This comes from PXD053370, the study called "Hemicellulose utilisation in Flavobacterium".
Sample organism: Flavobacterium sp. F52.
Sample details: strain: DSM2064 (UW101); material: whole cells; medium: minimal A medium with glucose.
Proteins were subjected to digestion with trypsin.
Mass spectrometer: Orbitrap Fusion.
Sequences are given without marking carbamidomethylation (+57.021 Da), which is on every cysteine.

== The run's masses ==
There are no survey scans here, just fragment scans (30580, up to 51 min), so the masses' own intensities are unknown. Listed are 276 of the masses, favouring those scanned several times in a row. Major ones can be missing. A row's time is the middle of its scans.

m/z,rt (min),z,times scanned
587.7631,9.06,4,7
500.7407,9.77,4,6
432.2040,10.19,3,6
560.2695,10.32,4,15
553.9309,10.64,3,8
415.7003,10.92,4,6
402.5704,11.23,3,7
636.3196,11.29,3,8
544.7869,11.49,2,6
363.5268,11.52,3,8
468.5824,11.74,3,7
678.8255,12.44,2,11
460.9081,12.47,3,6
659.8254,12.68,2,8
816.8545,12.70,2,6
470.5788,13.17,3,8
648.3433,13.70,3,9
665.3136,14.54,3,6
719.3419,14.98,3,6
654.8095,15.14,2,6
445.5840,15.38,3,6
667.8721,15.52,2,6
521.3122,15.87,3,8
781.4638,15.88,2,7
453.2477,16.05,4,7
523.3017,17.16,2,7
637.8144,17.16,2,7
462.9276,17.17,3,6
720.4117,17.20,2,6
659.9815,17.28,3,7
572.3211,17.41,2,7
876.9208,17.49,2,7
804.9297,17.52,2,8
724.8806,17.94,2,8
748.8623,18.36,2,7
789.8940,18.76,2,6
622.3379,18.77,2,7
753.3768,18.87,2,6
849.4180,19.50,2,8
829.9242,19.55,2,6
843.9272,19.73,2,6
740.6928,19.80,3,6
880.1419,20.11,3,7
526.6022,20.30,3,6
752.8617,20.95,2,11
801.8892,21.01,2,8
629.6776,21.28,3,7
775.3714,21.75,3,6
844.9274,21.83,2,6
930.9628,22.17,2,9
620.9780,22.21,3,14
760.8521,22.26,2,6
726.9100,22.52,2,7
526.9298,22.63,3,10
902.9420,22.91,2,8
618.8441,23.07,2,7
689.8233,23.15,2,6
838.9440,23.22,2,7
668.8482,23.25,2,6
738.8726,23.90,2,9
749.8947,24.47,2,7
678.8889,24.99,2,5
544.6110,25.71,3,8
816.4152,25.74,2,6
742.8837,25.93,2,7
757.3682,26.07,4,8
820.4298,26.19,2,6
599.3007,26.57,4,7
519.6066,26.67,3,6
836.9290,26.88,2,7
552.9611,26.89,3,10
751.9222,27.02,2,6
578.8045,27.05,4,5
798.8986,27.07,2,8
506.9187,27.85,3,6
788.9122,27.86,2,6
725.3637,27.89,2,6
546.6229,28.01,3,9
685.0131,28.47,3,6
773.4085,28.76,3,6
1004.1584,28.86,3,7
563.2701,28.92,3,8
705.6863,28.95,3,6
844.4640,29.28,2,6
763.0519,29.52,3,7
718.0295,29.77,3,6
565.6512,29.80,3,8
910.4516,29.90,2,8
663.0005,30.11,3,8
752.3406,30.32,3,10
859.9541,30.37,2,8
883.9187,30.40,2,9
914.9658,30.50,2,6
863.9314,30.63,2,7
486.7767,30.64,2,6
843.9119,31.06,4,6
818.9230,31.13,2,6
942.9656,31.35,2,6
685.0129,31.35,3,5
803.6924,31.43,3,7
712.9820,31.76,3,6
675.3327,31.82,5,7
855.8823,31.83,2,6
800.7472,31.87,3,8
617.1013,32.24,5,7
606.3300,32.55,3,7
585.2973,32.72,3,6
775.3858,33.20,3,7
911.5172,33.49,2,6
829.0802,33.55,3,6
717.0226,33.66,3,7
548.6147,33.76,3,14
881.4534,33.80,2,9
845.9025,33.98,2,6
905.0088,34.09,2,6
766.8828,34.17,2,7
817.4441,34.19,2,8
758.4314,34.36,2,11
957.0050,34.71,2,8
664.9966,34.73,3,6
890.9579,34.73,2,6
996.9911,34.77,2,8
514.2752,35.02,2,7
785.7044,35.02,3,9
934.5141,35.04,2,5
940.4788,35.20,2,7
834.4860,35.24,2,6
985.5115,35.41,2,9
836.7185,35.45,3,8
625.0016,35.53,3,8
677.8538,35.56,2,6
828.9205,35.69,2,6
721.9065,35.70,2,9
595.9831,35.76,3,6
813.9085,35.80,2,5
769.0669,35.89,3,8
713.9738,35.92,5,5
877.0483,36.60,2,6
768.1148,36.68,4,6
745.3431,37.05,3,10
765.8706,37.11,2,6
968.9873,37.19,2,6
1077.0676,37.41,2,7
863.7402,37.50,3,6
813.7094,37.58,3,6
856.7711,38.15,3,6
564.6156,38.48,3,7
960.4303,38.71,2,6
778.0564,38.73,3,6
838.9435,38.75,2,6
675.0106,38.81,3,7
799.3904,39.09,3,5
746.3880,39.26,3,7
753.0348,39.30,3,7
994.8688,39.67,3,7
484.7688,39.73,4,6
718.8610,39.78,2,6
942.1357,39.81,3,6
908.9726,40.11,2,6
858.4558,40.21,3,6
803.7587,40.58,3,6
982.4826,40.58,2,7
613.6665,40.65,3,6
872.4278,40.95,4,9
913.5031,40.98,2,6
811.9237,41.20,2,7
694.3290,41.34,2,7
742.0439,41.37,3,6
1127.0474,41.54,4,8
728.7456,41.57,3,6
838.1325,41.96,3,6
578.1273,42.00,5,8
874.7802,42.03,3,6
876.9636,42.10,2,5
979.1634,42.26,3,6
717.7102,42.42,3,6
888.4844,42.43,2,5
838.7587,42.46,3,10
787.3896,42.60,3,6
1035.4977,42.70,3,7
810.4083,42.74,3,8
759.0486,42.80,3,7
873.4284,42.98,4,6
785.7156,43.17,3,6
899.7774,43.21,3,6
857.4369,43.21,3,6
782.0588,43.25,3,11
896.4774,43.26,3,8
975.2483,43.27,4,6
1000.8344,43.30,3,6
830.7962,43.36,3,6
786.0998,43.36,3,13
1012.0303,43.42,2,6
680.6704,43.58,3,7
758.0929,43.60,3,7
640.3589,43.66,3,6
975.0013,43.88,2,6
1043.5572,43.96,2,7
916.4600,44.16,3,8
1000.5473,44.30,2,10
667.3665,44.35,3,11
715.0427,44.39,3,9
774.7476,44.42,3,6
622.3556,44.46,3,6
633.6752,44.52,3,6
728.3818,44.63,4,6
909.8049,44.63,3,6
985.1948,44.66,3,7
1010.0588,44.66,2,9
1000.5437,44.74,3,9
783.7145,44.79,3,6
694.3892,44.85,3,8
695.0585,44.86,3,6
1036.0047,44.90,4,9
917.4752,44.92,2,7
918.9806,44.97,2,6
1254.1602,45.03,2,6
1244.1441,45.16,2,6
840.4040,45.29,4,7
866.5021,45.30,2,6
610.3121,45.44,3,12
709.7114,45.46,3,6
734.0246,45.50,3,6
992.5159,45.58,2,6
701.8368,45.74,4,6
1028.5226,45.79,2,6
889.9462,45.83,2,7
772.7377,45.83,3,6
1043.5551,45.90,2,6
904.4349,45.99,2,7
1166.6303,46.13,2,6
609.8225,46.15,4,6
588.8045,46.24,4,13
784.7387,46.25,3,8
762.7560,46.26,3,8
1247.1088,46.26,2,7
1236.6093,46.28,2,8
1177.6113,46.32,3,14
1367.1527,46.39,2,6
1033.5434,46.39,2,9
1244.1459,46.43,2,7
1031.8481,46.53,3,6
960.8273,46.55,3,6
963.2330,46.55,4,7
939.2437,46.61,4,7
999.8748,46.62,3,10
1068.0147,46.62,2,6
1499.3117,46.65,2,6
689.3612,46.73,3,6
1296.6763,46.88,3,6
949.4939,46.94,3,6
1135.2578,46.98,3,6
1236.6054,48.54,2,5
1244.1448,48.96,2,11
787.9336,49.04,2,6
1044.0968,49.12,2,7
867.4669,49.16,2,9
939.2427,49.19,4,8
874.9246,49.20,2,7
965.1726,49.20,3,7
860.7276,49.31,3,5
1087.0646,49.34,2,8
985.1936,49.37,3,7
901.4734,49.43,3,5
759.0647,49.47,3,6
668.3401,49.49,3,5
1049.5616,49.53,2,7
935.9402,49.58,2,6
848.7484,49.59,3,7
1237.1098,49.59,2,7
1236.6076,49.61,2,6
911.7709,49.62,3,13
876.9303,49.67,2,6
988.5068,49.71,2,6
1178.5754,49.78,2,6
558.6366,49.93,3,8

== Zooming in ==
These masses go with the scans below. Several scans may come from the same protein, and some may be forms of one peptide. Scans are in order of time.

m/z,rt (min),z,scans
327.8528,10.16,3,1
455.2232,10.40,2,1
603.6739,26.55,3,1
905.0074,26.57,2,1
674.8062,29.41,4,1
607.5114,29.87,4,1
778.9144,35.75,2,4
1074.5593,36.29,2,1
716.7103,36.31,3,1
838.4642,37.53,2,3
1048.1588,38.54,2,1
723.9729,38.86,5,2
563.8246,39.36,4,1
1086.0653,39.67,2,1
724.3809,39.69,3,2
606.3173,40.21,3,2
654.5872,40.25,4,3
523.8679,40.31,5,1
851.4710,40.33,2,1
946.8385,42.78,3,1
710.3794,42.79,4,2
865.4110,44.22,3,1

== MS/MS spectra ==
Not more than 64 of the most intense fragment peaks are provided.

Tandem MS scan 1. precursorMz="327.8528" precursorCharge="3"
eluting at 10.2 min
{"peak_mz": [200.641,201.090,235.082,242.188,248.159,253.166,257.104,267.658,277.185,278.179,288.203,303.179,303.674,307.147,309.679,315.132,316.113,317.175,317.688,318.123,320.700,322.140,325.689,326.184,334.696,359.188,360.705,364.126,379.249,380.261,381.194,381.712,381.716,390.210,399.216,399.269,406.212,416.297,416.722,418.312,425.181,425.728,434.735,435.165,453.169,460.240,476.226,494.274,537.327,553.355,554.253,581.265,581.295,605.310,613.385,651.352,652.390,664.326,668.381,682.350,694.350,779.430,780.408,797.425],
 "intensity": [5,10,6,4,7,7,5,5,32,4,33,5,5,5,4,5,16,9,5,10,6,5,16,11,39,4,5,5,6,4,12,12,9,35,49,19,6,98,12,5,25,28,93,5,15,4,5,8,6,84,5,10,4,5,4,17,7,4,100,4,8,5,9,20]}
Suggested sequence: LAEDHKIR 99%
From: Small ribosomal subunit protein uS3 (rpsC, A0A1G5J7G8, Flavobacterium anhuiense)
Explained peaks: 668.381 = y5, 416.297 = y3, 434.735 = y7++, 553.355 = y4, 399.216 = y6++, 334.696 = y5++, 390.210 = y6-H2O++, 288.203 = y2, 425.728 = y7-H2O++, 797.425 = y6, 399.269 = y3-NH3, 651.352 = y5-NH3, 316.113 = AED internal, 325.689 = y5-H2O++, 453.169 = AEDH internal, 326.184 = y5-NH3++, 694.350 = b6, 494.274 = DHKI internal, 242.188 = KI internal

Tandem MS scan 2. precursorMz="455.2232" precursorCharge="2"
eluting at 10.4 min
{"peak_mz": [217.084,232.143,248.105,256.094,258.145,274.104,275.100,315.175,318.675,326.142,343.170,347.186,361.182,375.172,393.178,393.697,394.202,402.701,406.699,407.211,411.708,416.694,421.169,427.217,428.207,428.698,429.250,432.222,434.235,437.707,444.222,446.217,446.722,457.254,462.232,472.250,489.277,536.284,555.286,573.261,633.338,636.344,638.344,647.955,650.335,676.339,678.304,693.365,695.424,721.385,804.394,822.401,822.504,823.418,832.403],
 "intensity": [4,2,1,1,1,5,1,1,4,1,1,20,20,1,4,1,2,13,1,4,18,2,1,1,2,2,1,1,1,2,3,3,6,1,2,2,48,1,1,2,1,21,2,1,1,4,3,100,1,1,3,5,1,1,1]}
Suggested sequence: SEGFKEGR 99%
From: Small ribosomal subunit protein uS3 (rpsC, A0A1G5J7G8, Flavobacterium anhuiense)
Explained peaks: 693.365 = y6, 489.277 = y4, 636.344 = y5, 347.186 = y6++, 361.182 = y3, 411.708 = y7++, 402.701 = y7-H2O++, 822.401 = y7, 274.104 = b3, 217.084 = b2, 676.339 = y6-NH3, 318.675 = y5++, 393.178 = a4, 678.304 = b6, 446.217 = precursor-H2O++, 804.394 = y7-H2O, 232.143 = y2, 472.250 = y4-NH3, 462.232 = EGFK internal, 421.169 = b4, 343.170 = y3-H2O, 256.094 = b3-H2O, 258.145 = KE internal

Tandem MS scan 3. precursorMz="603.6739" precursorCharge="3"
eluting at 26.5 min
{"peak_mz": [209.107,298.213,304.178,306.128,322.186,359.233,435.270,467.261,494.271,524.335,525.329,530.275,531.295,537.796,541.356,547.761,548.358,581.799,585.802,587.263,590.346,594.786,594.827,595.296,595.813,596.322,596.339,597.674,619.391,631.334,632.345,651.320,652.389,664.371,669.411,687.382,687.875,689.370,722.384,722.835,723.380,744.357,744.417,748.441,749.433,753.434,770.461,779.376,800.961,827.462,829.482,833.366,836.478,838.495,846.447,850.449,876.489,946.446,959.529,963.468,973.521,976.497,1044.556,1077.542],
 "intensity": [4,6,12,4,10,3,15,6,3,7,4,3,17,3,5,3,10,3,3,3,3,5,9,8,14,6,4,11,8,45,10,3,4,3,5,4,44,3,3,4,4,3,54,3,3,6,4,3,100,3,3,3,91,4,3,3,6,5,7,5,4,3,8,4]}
Suggested sequence: HALLLAEAGYTQPIRR 99%
Explained peaks: 800.961 = y14++, 836.478 = y15++, 744.417 = y13++, 631.334 = y11++, 687.875 = y12++, 531.295 = y9++, 435.270 = b4, 595.813 = y10++, 304.178 = b3-H2O, 597.674 = precursor-H2O+++, 322.186 = b3, 548.358 = b5, 619.391 = b6, 1044.556 = y9-NH3, 753.434 = y6-NH3, 876.489 = b9, 467.261 = y7++, 298.213 = ALL internal, 669.411 = y5, 541.356 = y4, 652.389 = y5-NH3, 770.461 = y6, 973.521 = y8-NH3, 748.441 = b7

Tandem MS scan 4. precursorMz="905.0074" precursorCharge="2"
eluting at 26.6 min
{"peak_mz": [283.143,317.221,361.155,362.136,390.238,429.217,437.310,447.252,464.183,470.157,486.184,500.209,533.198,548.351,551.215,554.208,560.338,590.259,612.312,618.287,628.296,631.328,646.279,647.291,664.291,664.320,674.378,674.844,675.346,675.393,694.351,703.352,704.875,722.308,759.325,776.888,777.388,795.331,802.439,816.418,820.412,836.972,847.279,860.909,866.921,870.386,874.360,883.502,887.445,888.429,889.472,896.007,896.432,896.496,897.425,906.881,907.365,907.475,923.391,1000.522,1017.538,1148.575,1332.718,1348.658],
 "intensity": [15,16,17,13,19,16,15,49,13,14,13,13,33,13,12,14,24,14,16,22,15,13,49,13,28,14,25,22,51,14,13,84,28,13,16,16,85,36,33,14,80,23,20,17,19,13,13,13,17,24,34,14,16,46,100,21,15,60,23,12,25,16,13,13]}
Suggested sequence: HALLLAEAGYTQPIRR 60%
Explained peaks: 896.496 = precursor-NH3++, 674.844 = b13-NH3++, 896.007 = precursor-H2O++, 548.351 = b5, 631.328 = y11++

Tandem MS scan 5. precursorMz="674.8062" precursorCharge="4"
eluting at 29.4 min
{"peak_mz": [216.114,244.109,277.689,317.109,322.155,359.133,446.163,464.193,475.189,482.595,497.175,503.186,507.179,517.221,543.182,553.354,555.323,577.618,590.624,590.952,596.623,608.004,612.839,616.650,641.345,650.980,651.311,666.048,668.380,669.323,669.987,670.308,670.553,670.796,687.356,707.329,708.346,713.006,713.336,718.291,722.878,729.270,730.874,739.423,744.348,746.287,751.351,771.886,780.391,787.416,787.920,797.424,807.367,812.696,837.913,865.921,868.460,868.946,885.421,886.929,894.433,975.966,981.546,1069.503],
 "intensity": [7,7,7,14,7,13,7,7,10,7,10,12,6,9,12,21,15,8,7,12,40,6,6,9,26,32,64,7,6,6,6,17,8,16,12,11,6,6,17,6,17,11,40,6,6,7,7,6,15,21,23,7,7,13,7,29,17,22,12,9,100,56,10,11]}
Against scan 1, this peptide measures about 1714.66 Da heavier. Shared peaks include that scan's y4, y5 and y6.
Suggested sequence: GWDSNWYGGNDYGDKLAEDHKIR 99%
From: Small ribosomal subunit protein uS3 (rpsC, A0A1G5J7G8, Flavobacterium anhuiense)
Explained peaks: 894.433 = y16++, 651.311 = y17+++ isotope, 975.966 = y17++, 596.623 = y16+++, 650.980 = y17+++, 865.921 = y15++, 641.345 = y11++, 553.354 = y4, 722.878 = y12++, 670.308 = precursor-H2O++++, 868.460 = y7, 555.323 = y9++, 780.391 = y13++, 317.109 = DSN internal, 359.133 = b3, 543.182 = b5-NH3, 503.186 = WDSN internal, 885.421 = y16-H2O++, 981.546 = y8, 670.553 = precursor-NH3++++, 577.618 = y15+++, 797.424 = y6, 464.193 = NWY internal, 244.109 = b2, 446.163 = b4, 746.287 = b6, 216.114 = a2, 668.380 = y5, 718.291 = a6, 713.006 = y18+++, 612.839 = y10++

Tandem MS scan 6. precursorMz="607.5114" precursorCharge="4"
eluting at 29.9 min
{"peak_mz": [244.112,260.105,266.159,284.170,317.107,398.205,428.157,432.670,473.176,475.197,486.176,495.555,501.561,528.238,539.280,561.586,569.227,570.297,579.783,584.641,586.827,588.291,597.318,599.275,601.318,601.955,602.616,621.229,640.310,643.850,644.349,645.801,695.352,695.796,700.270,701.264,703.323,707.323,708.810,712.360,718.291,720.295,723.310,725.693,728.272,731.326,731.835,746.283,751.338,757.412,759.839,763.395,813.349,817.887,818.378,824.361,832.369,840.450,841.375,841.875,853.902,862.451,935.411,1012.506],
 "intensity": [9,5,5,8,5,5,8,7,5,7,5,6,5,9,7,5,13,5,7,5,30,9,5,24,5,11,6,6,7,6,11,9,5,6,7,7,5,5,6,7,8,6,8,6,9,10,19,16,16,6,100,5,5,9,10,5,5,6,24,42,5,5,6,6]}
Compared with scan 5, this peptide measures about 269.18 Da lighter. Shared peaks include that scan's b2 and b6. Moved by the same mass, divided by the ion's charge: that scan's y4 to 284.170 (y2 here), y6 to 528.238 (y4 here), y7 to 599.275 (y5 here), y8 to 712.360 (y6 here), y12++ to 588.291 (y10++ here).
Suggested sequence: GWDSNWYGGNDYGDKLAEDHK 99%
From: Small ribosomal subunit protein uS3 (rpsC, A0A1G5J7G8, Flavobacterium anhuiense)
Explained peaks: 759.839 = y14++, 841.875 = y15++ isotope, 599.275 = y5, 841.375 = y15++, 751.338 = y14-NH3++, 746.283 = b6, 731.326 = y13++, 728.272 = b6-H2O, 244.112 = b2, 528.238 = y4, 588.291 = y10++, 645.801 = y11++, 284.170 = y2, 428.157 = b4-H2O, 718.291 = a6, 579.783 = y10-NH3++, 712.360 = y6, 840.450 = y7, 1012.506 = y9, 317.107 = DSN internal, 266.159 = y2-H2O, 832.369 = y15-H2O++

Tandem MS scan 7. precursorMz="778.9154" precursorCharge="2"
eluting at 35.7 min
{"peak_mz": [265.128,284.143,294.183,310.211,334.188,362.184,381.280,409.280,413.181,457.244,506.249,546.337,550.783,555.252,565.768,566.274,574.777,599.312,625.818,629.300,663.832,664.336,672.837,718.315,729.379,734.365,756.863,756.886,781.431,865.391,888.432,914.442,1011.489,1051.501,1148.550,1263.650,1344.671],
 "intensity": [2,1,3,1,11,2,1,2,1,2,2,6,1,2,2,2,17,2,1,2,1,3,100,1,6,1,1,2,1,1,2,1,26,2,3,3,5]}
Suggested sequence: VIPVHPWEAAYFK 99%
Explained peaks: 672.837 = y11++, 1011.489 = y8, 574.777 = y9++, 334.188 = PVH internal, 546.337 = b5, 729.379 = y12++, 1344.671 = y11, 1148.550 = y9, 294.183 = y2, 1263.650 = b11, 457.244 = y3, 566.274 = y9-H2O++ isotope, 555.252 = PWEAA internal, 599.312 = y5, 565.768 = y9-H2O++, 409.280 = b4, 506.249 = y8++, 718.315 = PWEAAY internal, 310.211 = b3, 914.442 = y7, 663.832 = y11-H2O++, 413.181 = PWE internal

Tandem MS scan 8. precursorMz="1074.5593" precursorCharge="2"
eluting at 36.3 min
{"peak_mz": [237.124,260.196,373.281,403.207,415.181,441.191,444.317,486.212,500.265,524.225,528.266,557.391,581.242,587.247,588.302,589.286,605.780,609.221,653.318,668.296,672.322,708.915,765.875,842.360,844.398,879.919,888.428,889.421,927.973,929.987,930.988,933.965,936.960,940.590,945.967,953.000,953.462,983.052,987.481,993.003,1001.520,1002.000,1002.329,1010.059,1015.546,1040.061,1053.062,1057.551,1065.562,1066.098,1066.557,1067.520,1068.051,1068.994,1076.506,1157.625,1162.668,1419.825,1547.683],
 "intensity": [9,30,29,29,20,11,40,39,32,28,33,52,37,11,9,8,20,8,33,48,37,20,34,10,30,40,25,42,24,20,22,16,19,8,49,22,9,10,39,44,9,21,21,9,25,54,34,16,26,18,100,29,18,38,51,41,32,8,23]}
Suggested sequence: ETASNLDAGKPFSASDIALIK 90%
Explained peaks: 557.391 = y5, 993.003 = b20-NH3++, 444.317 = y4, 879.919 = b18-NH3++, 987.481 = b10, 260.196 = y2, 844.398 = b17-NH3++, 373.281 = y3, 1067.520 = b11-NH3, 1065.562 = precursor-H2O++, 888.428 = b18++, 842.360 = b9-NH3, 1001.520 = b20++, 1010.059 = y20++

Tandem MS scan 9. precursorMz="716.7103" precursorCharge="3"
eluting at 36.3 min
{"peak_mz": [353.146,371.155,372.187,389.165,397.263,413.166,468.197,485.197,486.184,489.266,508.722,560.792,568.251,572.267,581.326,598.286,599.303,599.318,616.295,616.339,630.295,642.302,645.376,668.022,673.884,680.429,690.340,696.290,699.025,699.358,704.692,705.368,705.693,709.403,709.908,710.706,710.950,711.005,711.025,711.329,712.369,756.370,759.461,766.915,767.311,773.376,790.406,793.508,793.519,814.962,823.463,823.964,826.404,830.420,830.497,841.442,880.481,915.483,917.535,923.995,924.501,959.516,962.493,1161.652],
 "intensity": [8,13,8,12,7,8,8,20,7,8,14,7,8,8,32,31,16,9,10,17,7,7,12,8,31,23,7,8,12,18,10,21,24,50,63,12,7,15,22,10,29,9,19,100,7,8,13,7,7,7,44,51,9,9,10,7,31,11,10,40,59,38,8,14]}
Suggested sequence: ETASNLDAGKPFSASDIALIK 99%
Explained peaks: 766.915 = y15++, 709.908 = y14++ isotope, 924.501 = y18++ isotope, 823.964 = y16++ isotope, 709.403 = y14++, 823.463 = y16++, 923.995 = y18++, 959.516 = y19++, 581.326 = y11++, 673.884 = y13++, 598.286 = b6-H2O, 880.481 = y17++, 711.025 = precursor-NH3+++, 485.197 = b5-H2O, 759.461 = y7, 1161.652 = y11, 371.155 = b4-H2O, 710.706 = precursor-H2O+++, 645.376 = y12++, 389.165 = b4, 915.483 = y18-NH3++, 917.535 = y9, 616.295 = b6, 830.497 = y8, 372.187 = DAGK internal, 486.184 = b5-NH3, 814.962 = y16-NH3++

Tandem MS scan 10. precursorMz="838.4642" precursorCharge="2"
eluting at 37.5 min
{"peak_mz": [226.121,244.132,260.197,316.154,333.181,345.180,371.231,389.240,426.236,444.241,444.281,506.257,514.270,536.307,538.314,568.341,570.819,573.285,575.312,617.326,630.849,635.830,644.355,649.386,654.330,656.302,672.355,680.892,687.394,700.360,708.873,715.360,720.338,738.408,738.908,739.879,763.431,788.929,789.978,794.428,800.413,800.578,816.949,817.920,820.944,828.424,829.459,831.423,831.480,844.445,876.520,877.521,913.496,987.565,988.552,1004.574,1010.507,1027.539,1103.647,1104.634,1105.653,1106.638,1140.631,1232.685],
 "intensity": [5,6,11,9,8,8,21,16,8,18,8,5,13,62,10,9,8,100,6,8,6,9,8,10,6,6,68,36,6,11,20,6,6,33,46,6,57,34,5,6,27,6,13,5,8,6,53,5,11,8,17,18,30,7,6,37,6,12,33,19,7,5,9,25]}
Suggested sequence: VTDKEVQINIFEIK 99%
From: Small ribosomal subunit protein uS3 (rpsC, A0A1G5J7G8, Flavobacterium anhuiense)
Explained peaks: 573.285 = b5, 672.355 = b6, 536.307 = y4, 763.431 = y6, 829.459 = precursor-H2O++, 738.908 = y12++ isotope, 1004.574 = y8, 680.892 = y11++, 788.929 = y13++, 738.408 = y12++, 1103.647 = y9, 913.496 = b8, 800.413 = b7, 1232.685 = y10, 371.231 = y3-H2O, 708.873 = b12++, 877.521 = y7 isotope, 444.241 = b4, 876.520 = y7, 389.240 = y3, 514.270 = b9++, 1027.539 = b9, 700.360 = b12-NH3++, 260.197 = y2, 649.386 = y5, 1140.631 = b10, 635.830 = b11-NH3++, 316.154 = b3, 570.819 = b10++, 426.236 = b4-H2O, 644.355 = b11++, 987.565 = y8-NH3, 1010.507 = b9-NH3

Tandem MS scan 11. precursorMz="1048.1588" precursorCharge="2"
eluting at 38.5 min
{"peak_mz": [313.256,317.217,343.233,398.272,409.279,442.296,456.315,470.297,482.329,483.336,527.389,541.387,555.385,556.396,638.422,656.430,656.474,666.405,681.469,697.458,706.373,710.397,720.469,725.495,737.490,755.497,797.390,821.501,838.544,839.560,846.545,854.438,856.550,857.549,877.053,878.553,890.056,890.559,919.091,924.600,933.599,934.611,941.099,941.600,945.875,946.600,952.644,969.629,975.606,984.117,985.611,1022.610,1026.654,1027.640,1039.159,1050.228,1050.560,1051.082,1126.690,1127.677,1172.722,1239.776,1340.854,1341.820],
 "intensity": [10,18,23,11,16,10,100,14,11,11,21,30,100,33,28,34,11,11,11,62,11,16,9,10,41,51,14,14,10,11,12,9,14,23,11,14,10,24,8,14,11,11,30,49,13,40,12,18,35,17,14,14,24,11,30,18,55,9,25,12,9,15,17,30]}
Suggested sequence: TLKLVTVTITTARPGIIIGK 99%
From: Small ribosomal subunit protein uS3 (rpsC, A0A1G5J7G8, Flavobacterium anhuiense)
Explained peaks: 555.385 = b5, 456.315 = b4, 697.458 = y7, 755.497 = b7, 941.600 = y18++ isotope, 737.490 = b7-H2O, 946.600 = b18++, 656.430 = b6, 1039.159 = precursor-H2O++, 941.099 = y18++, 638.422 = b6-H2O, 1126.690 = y11, 343.233 = b3, 527.389 = a5, 317.217 = y3, 969.629 = b9, 1239.776 = y12, 924.600 = y9, 856.550 = b8, 877.053 = y17++, 890.056 = b17++, 838.544 = b8-H2O

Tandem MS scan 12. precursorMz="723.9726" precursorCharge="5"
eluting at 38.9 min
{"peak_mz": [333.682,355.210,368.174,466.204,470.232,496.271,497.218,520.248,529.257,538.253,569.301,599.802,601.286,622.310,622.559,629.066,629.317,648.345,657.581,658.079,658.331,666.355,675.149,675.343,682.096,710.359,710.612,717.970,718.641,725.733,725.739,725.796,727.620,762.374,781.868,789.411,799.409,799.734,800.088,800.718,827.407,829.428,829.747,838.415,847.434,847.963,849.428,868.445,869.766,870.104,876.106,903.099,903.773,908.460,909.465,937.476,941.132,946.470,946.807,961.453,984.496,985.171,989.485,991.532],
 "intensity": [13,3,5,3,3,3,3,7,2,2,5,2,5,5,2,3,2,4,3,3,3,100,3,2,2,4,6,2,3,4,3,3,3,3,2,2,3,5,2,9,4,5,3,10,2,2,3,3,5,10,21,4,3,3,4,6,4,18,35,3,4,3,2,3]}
Suggested sequence: MVHEMIDEFGKDKYVVNLGHGILPNIPVDHAK 90%
Explained peaks: 666.355 = y6, 946.807 = b25+++ isotope, 876.106 = b23+++, 946.470 = b25+++, 333.682 = y6++, 838.415 = b22+++, 800.718 = b21+++, 520.248 = PVDHA internal, 368.174 = b3, 569.301 = y5, 648.345 = y6-H2O, 355.210 = y3, 908.460 = b24+++, 961.453 = b16++, 497.218 = b4, 470.232 = y4, 847.963 = y16++

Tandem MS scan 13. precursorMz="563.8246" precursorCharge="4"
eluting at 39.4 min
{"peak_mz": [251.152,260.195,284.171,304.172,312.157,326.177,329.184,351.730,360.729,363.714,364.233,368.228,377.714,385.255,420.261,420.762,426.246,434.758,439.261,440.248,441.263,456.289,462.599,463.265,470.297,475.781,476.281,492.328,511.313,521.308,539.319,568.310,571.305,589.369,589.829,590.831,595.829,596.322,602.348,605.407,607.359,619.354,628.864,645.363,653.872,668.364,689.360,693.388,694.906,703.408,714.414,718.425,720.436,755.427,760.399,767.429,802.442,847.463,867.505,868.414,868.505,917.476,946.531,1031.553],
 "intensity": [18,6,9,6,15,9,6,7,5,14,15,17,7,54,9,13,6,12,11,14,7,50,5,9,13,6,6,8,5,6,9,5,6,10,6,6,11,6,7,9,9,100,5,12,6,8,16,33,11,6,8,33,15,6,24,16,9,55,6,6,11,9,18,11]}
Suggested sequence: LHLKLDFPVDKVEVYAPIR 99%
Explained peaks: 619.354 = y5, 847.463 = y7, 385.255 = y3, 456.289 = y4, 693.388 = y12++, 718.425 = y6, 946.531 = y8, 251.152 = b2, 368.228 = y3-NH3, 364.233 = b3, 312.157 = PVD internal, 720.436 = b6, 440.248 = PVDK internal, 470.297 = LKLD internal, 645.363 = b11-NH3++, 694.906 = b12-NH3++, 439.261 = y4-NH3, 539.319 = PVDKV internal, 605.407 = b5, 492.328 = b4, 653.872 = b11++, 703.408 = b12++, 867.505 = b7, 589.829 = b10++, 462.599 = y12+++

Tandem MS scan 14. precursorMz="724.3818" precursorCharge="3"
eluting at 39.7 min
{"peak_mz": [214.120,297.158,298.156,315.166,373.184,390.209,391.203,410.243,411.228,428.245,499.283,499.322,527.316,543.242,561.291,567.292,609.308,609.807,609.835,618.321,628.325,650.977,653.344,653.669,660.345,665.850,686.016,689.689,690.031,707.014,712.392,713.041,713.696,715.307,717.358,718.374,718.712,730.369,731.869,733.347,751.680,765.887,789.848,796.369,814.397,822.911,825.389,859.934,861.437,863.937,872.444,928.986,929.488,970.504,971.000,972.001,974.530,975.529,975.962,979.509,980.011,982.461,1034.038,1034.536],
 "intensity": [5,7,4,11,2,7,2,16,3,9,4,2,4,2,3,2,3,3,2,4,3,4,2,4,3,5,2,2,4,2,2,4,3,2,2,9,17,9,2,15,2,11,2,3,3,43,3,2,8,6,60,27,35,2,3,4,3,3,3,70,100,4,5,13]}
Suggested sequence: NVTIVNAELDQLKDLDNTR 99%
Explained peaks: 980.011 = y17++ isotope, 979.509 = y17++, 872.444 = y15++, 822.911 = y14++, 929.488 = y16++ isotope, 928.986 = y16++, 718.712 = precursor-NH3+++, 410.243 = b4-H2O, 733.347 = y6, 765.887 = y13++, 315.166 = b3, 718.374 = precursor-H2O+++, 428.245 = b4, 730.369 = y12++, 861.437 = y7, 297.158 = b3-H2O, 390.209 = y3, 863.937 = y15-NH3++, 665.850 = y11++, 214.120 = b2, 618.321 = y5, 527.316 = b5, 971.000 = y17-NH3++, 609.807 = y10++ isotope, 411.228 = b4-NH3, 814.397 = y14-NH3++, 974.530 = y8, 975.529 = y8 isotope, 609.308 = y10++, 653.344 = y17+++, 712.392 = b7, 970.504 = y17-H2O++, 373.184 = y3-NH3, 499.322 = a5

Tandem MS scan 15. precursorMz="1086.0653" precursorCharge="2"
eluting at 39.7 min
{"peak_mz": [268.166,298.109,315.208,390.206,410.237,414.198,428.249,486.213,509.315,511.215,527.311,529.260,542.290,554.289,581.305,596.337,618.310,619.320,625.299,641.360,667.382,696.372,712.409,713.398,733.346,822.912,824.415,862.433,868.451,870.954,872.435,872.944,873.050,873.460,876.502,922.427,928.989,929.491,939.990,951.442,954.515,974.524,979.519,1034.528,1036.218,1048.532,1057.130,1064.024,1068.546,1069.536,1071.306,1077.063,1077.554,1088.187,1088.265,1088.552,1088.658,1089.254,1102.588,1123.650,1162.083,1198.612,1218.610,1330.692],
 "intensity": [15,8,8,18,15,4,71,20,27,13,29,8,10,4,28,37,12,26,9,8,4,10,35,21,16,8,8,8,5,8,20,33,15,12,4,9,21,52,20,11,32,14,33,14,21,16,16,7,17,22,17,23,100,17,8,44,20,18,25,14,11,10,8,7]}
Same neutral mass as scan 14, at another charge and at about the same time. Recurring here: scan 14's y3, y5, y6, y8, y14++, y15++, y16++ and y17++.
Suggested sequence: NVTIVNAELDQLKDLDNTR 99%
Explained peaks: 1077.554 = precursor-NH3++, 428.249 = b4, 712.409 = b7, 872.944 = y15++ isotope, 979.519 = y17++, 954.515 = b9, 527.311 = b5, 509.315 = b5-H2O, 1102.588 = y9, 1077.063 = precursor-H2O++, 1069.536 = b10, 928.989 = y16++, 939.990 = b17-NH3++, 872.435 = y15++, 390.206 = y3, 733.346 = y6, 410.237 = b4-H2O, 974.524 = y8, 618.310 = y5, 641.360 = b6, 822.912 = y14++, 824.415 = b8-NH3, 1330.692 = y11, 414.198 = VNAE internal

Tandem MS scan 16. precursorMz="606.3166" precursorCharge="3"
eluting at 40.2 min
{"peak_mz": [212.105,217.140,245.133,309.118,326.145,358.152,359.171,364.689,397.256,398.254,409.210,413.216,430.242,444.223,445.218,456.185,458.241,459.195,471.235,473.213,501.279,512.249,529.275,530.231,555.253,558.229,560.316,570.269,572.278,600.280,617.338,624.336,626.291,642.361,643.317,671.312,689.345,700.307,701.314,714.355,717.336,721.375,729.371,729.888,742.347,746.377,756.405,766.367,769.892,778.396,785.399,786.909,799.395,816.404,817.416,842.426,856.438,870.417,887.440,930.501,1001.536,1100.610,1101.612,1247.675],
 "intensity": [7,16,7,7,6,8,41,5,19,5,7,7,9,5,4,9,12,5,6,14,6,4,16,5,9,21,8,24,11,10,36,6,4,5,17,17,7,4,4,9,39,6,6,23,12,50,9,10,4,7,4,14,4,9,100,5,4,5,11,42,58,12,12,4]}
Suggested sequence: MINPNFVAIAEGYHIK 99%
Explained peaks: 817.416 = y7, 1001.536 = y9, 746.377 = y6, 930.501 = y8, 359.171 = b3, 717.336 = b6, 617.338 = y5, 570.269 = b5, 729.888 = y13++, 397.256 = y3, 529.275 = PNFVA internal, 786.909 = y14++, 473.213 = NPNF internal, 458.241 = PNFV internal, 1101.612 = y10 isotope, 1100.610 = y10, 887.440 = b8, 816.404 = b7, 358.152 = GYH internal, 560.316 = y4, 778.396 = y14-NH3++, 409.210 = y7++, 689.345 = a6, 245.133 = b2, 624.336 = y11++, 326.145 = NPN internal, 471.235 = GYHI internal, 721.375 = y13-NH3++, 642.361 = PNFVAI internal, 364.689 = y6-H2O++, 870.417 = b8-NH3, 700.307 = b6-NH3, 1247.675 = y11

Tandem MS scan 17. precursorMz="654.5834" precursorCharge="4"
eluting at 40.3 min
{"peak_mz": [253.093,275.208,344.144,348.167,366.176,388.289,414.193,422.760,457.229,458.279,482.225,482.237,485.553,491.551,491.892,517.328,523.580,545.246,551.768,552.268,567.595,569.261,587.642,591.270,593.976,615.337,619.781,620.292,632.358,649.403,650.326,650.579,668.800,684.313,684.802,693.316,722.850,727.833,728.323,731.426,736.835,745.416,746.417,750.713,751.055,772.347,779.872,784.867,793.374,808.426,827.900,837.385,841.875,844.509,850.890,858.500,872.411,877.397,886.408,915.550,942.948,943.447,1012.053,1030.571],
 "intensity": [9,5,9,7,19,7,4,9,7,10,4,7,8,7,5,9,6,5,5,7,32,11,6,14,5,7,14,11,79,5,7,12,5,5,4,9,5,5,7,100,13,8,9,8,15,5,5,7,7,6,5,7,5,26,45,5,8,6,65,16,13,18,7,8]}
Suggested sequence: HDIPMKDYHTFSLDALVDELKK 99%
Explained peaks: 731.426 = y6, 632.358 = y5, 886.408 = b15++, 850.890 = b14++, 567.595 = b14+++, 844.509 = y7, 366.176 = b3, 943.447 = b16++ isotope, 915.550 = y8, 751.055 = y19+++ isotope, 619.781 = b10++, 591.270 = b15+++, 942.948 = b16++, 736.835 = b12++, 650.579 = precursor-NH3++++ isotope, 569.261 = b9++, 458.279 = y8++, 517.328 = y4, 422.760 = y7++, 693.316 = b11++, 253.093 = b2, 344.144 = VDE internal, 750.713 = y19+++, 1030.571 = y9, 457.229 = LVDE internal, 728.323 = b12-NH3++, 837.385 = b7, 491.551 = b12+++, 388.289 = y3, 793.374 = b13++, 615.337 = y5-NH3, 784.867 = b13-NH3++, 348.167 = b3-H2O, 650.326 = precursor-NH3++++, 808.426 = y14++, 877.397 = b15-H2O++, 841.875 = b14-H2O++, 275.208 = y2, 727.833 = b12-H2O++, 684.313 = b11-H2O++, 684.802 = b11-NH3++

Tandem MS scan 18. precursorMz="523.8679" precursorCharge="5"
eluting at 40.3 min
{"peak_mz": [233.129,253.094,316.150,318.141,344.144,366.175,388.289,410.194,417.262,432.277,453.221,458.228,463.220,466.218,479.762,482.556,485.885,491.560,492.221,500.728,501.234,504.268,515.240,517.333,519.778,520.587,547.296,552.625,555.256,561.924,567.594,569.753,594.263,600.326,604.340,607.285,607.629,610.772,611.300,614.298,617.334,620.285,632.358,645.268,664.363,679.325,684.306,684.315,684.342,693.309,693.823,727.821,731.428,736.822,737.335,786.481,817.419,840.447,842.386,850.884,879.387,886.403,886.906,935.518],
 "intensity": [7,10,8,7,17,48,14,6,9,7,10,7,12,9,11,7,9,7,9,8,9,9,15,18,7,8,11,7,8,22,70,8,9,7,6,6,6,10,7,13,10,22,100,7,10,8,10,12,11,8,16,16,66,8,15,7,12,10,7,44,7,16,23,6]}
The same neutral mass as scan 17, at another charge and at about the same time. Shared peaks include scan 17's b12+++, b14++, b14+++, b15++, y3, y4, y5 and y6.
Suggested sequence: HDIPMKDYHTFSLDALVDELKK 99%
Explained peaks: 632.358 = y5, 567.594 = b14+++, 731.428 = y6, 366.175 = b3, 850.884 = b14++, 886.906 = b15++ isotope, 517.333 = y4, 344.144 = VDE internal, 727.821 = b12-H2O++, 886.403 = b15++, 388.289 = y3, 463.220 = b4, 684.315 = b11-H2O++, 610.772 = b10-H2O++, 253.094 = b2, 594.263 = b5, 501.234 = b8++ isotope, 492.221 = b8-NH3++, 736.822 = b12++, 693.309 = b11++, 316.150 = SLD internal, 500.728 = b8++, 491.560 = b12+++, 842.386 = b14-NH3++, 410.194 = b7-H2O++

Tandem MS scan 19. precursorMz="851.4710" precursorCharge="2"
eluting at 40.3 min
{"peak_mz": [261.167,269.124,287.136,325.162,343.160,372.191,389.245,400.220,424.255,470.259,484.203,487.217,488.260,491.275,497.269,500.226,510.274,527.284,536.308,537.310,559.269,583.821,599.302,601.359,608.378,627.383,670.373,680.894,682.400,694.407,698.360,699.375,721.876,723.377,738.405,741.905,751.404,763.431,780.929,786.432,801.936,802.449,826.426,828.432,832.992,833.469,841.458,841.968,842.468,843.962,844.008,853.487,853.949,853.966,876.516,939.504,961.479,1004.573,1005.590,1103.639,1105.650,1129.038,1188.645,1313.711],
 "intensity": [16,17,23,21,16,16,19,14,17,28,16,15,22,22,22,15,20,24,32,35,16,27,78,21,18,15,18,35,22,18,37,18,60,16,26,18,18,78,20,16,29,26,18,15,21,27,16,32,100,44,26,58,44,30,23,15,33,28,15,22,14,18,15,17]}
Suggested sequence: [Delta:H(2)C(2)]-VTDKEVQINIFEIK 45%
From: Small ribosomal subunit protein uS3 (rpsC, A0A1G5J7G8, Flavobacterium anhuiense), if the peptide is right
Explained peaks: 842.468 = precursor-H2O++, 599.302 = b5, 763.431 = y6, 721.876 = b12++, 698.360 = b6, 680.894 = y11++, 536.308 = y4, 470.259 = b4, 1004.573 = y8, 583.821 = b10++, 738.405 = y12++, 527.284 = b9++, 876.516 = y7, 1103.639 = y9, 826.426 = b7, 670.373 = a6, 1313.711 = b11, 939.504 = b8

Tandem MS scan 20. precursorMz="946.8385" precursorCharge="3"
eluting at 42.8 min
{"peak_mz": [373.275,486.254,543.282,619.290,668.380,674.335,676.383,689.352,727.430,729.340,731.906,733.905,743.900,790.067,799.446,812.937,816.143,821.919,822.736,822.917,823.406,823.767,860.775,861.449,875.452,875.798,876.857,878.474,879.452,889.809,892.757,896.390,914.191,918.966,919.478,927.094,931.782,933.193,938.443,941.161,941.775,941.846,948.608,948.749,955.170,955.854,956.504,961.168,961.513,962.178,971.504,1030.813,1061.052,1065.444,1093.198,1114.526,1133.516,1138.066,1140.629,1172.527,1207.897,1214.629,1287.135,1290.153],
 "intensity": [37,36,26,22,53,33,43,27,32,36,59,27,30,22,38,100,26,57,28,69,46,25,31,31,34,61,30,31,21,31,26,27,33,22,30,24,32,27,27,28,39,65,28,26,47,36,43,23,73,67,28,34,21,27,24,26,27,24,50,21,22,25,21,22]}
Suggested sequence: TIGVDKLENILHQYPDINSEWLLK 90%
Explained peaks: 812.937 = b14++, 821.919 = y13++, 373.275 = y3, 486.254 = b5, 875.452 = y22+++, 727.430 = b7, 861.449 = b15++, 878.474 = y14++, 941.161 = precursor-NH3+++, 689.352 = y11++, 1214.629 = y10, 918.966 = b16++, 1290.153 = b22++

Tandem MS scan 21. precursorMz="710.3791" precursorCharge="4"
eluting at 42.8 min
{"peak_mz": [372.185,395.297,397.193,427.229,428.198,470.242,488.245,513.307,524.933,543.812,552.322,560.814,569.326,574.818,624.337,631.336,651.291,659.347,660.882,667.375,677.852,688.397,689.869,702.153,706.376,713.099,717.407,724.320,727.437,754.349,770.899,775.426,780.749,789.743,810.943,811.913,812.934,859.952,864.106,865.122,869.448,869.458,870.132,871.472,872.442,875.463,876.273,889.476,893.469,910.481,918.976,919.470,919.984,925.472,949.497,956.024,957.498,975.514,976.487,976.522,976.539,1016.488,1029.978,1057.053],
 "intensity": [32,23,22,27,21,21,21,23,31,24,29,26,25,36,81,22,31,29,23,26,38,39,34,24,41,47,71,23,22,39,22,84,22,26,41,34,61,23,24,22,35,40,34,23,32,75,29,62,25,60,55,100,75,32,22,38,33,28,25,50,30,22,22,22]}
The same neutral mass as scan 20, at another charge and at about the same time. Recurring here: that scan's b7, b14++, b16++ and y22+++.
Suggested sequence: TIGVDKLENILHQYPDINSEWLLK 90%
Explained peaks: 919.470 = b16++ isotope, 775.426 = y6, 875.463 = y22+++, 889.476 = y7, 812.934 = b14++, 918.976 = b16++, 688.397 = y5, 869.448 = y14-H2O++, 872.442 = y7-NH3, 975.514 = b17++, 667.375 = b12++, 871.472 = y7-H2O, 727.437 = b7

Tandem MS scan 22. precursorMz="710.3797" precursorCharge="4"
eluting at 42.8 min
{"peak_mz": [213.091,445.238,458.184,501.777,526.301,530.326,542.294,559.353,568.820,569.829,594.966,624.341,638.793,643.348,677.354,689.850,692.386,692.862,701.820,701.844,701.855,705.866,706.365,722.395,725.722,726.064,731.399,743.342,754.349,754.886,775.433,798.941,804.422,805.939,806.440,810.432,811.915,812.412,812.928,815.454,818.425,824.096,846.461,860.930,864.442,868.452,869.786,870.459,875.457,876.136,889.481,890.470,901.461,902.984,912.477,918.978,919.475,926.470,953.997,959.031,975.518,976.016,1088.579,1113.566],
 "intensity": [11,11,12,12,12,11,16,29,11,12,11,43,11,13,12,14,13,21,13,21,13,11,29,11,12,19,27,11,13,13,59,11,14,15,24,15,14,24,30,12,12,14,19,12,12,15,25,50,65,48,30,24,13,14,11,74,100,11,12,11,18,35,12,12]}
Same precursor as scan 21 and at about the same time. The peaks in common include scan 21's b14++, b16++, b17++, y6, y7 and y22+++.
Suggested sequence: TIGVDKLENILHQYPDINSEWLLK 90%
Explained peaks: 919.475 = b16++ isotope, 918.978 = b16++, 875.457 = y22+++, 775.433 = y6, 976.016 = b17++ isotope, 889.481 = y7, 812.928 = b14++, 559.353 = y4, 731.399 = b13++, 975.518 = b17++, 542.294 = b14+++, 804.422 = b14-NH3++, 501.777 = y8++, 926.470 = y15-NH3++, 722.395 = b13-H2O++, 705.866 = precursor-H2O++++, 445.238 = y7++

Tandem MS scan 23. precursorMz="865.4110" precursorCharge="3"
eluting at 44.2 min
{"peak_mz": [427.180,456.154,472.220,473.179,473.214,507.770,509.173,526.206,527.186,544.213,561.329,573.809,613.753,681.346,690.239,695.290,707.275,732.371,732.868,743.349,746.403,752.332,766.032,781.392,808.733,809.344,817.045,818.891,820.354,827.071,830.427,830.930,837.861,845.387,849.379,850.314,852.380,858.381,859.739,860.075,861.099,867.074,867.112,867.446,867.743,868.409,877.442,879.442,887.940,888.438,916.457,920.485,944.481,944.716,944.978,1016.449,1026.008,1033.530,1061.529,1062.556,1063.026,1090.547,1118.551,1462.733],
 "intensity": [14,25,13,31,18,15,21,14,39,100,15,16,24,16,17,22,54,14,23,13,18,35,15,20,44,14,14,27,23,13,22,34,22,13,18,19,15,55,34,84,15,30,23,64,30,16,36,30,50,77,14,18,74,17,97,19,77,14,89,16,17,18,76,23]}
Suggested sequence: N[Deamidated]GWNAYIDGQLTDHFPVDYVLR 90%
Explained peaks: 544.213 = b5, 944.978 = y16++ isotope, 1061.529 = y18++, 860.075 = precursor-NH3+++ isotope, 1026.008 = y17++, 888.438 = y15++ isotope, 1118.551 = y19++, 944.481 = y16++, 858.381 = b15-H2O++, 707.275 = b6, 887.940 = y15++, 527.186 = b5-NH3, 830.930 = y14++ isotope, 859.739 = precursor-NH3+++, 473.179 = b4, 456.154 = b4-NH3, 820.354 = b7, 830.427 = y14++, 681.346 = y11++, 526.206 = b5-H2O, 827.071 = y21+++

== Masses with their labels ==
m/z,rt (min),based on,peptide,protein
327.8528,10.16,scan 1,LAEDHKIR,rpsC
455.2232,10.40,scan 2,SEGFKEGR,rpsC
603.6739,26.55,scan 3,HALLLAEAGYTQPIRR,-
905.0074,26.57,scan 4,HALLLAEAGYTQPIRR (uncertain),-
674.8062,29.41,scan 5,GWDSNWYGGNDYGDKLAEDHKIR,rpsC
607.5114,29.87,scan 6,GWDSNWYGGNDYGDKLAEDHK,rpsC
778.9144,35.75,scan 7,VIPVHPWEAAYFK,-
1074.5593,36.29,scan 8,ETASNLDAGKPFSASDIALIK,-
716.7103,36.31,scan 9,ETASNLDAGKPFSASDIALIK,-
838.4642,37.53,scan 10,VTDKEVQINIFEIK,rpsC
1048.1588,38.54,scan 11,TLKLVTVTITTARPGIIIGK,rpsC
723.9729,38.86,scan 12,MVHEMIDEFGKDKYVVNLGHGILPNIPVDHAK,-
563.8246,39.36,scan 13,LHLKLDFPVDKVEVYAPIR,-
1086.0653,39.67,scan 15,NVTIVNAELDQLKDLDNTR,-
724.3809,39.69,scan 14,NVTIVNAELDQLKDLDNTR,-
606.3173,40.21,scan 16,MINPNFVAIAEGYHIK,-
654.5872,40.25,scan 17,HDIPMKDYHTFSLDALVDELKK,-
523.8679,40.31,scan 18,HDIPMKDYHTFSLDALVDELKK,-
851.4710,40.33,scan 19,[Delta:H(2)C(2)]-VTDKEVQINIFEIK (only a guess),"rpsC, if the peptide is right"
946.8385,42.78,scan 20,TIGVDKLENILHQYPDINSEWLLK,-
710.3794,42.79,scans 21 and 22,TIGVDKLENILHQYPDINSEWLLK,-
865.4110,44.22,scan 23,N[Deamidated]GWNAYIDGQLTDHFPVDYVLR,-

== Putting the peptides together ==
- Scans 1, 2, 5, 6, 10 and 11: 6 peptides of Small ribosomal subunit protein uS3 (rpsC, A0A1G5J7G8, Flavobacterium anhuiense). These scans cover residues 17-39, 59-78, 93-106 and 164-171 of its 252 residues. Scan 19 may belong here too.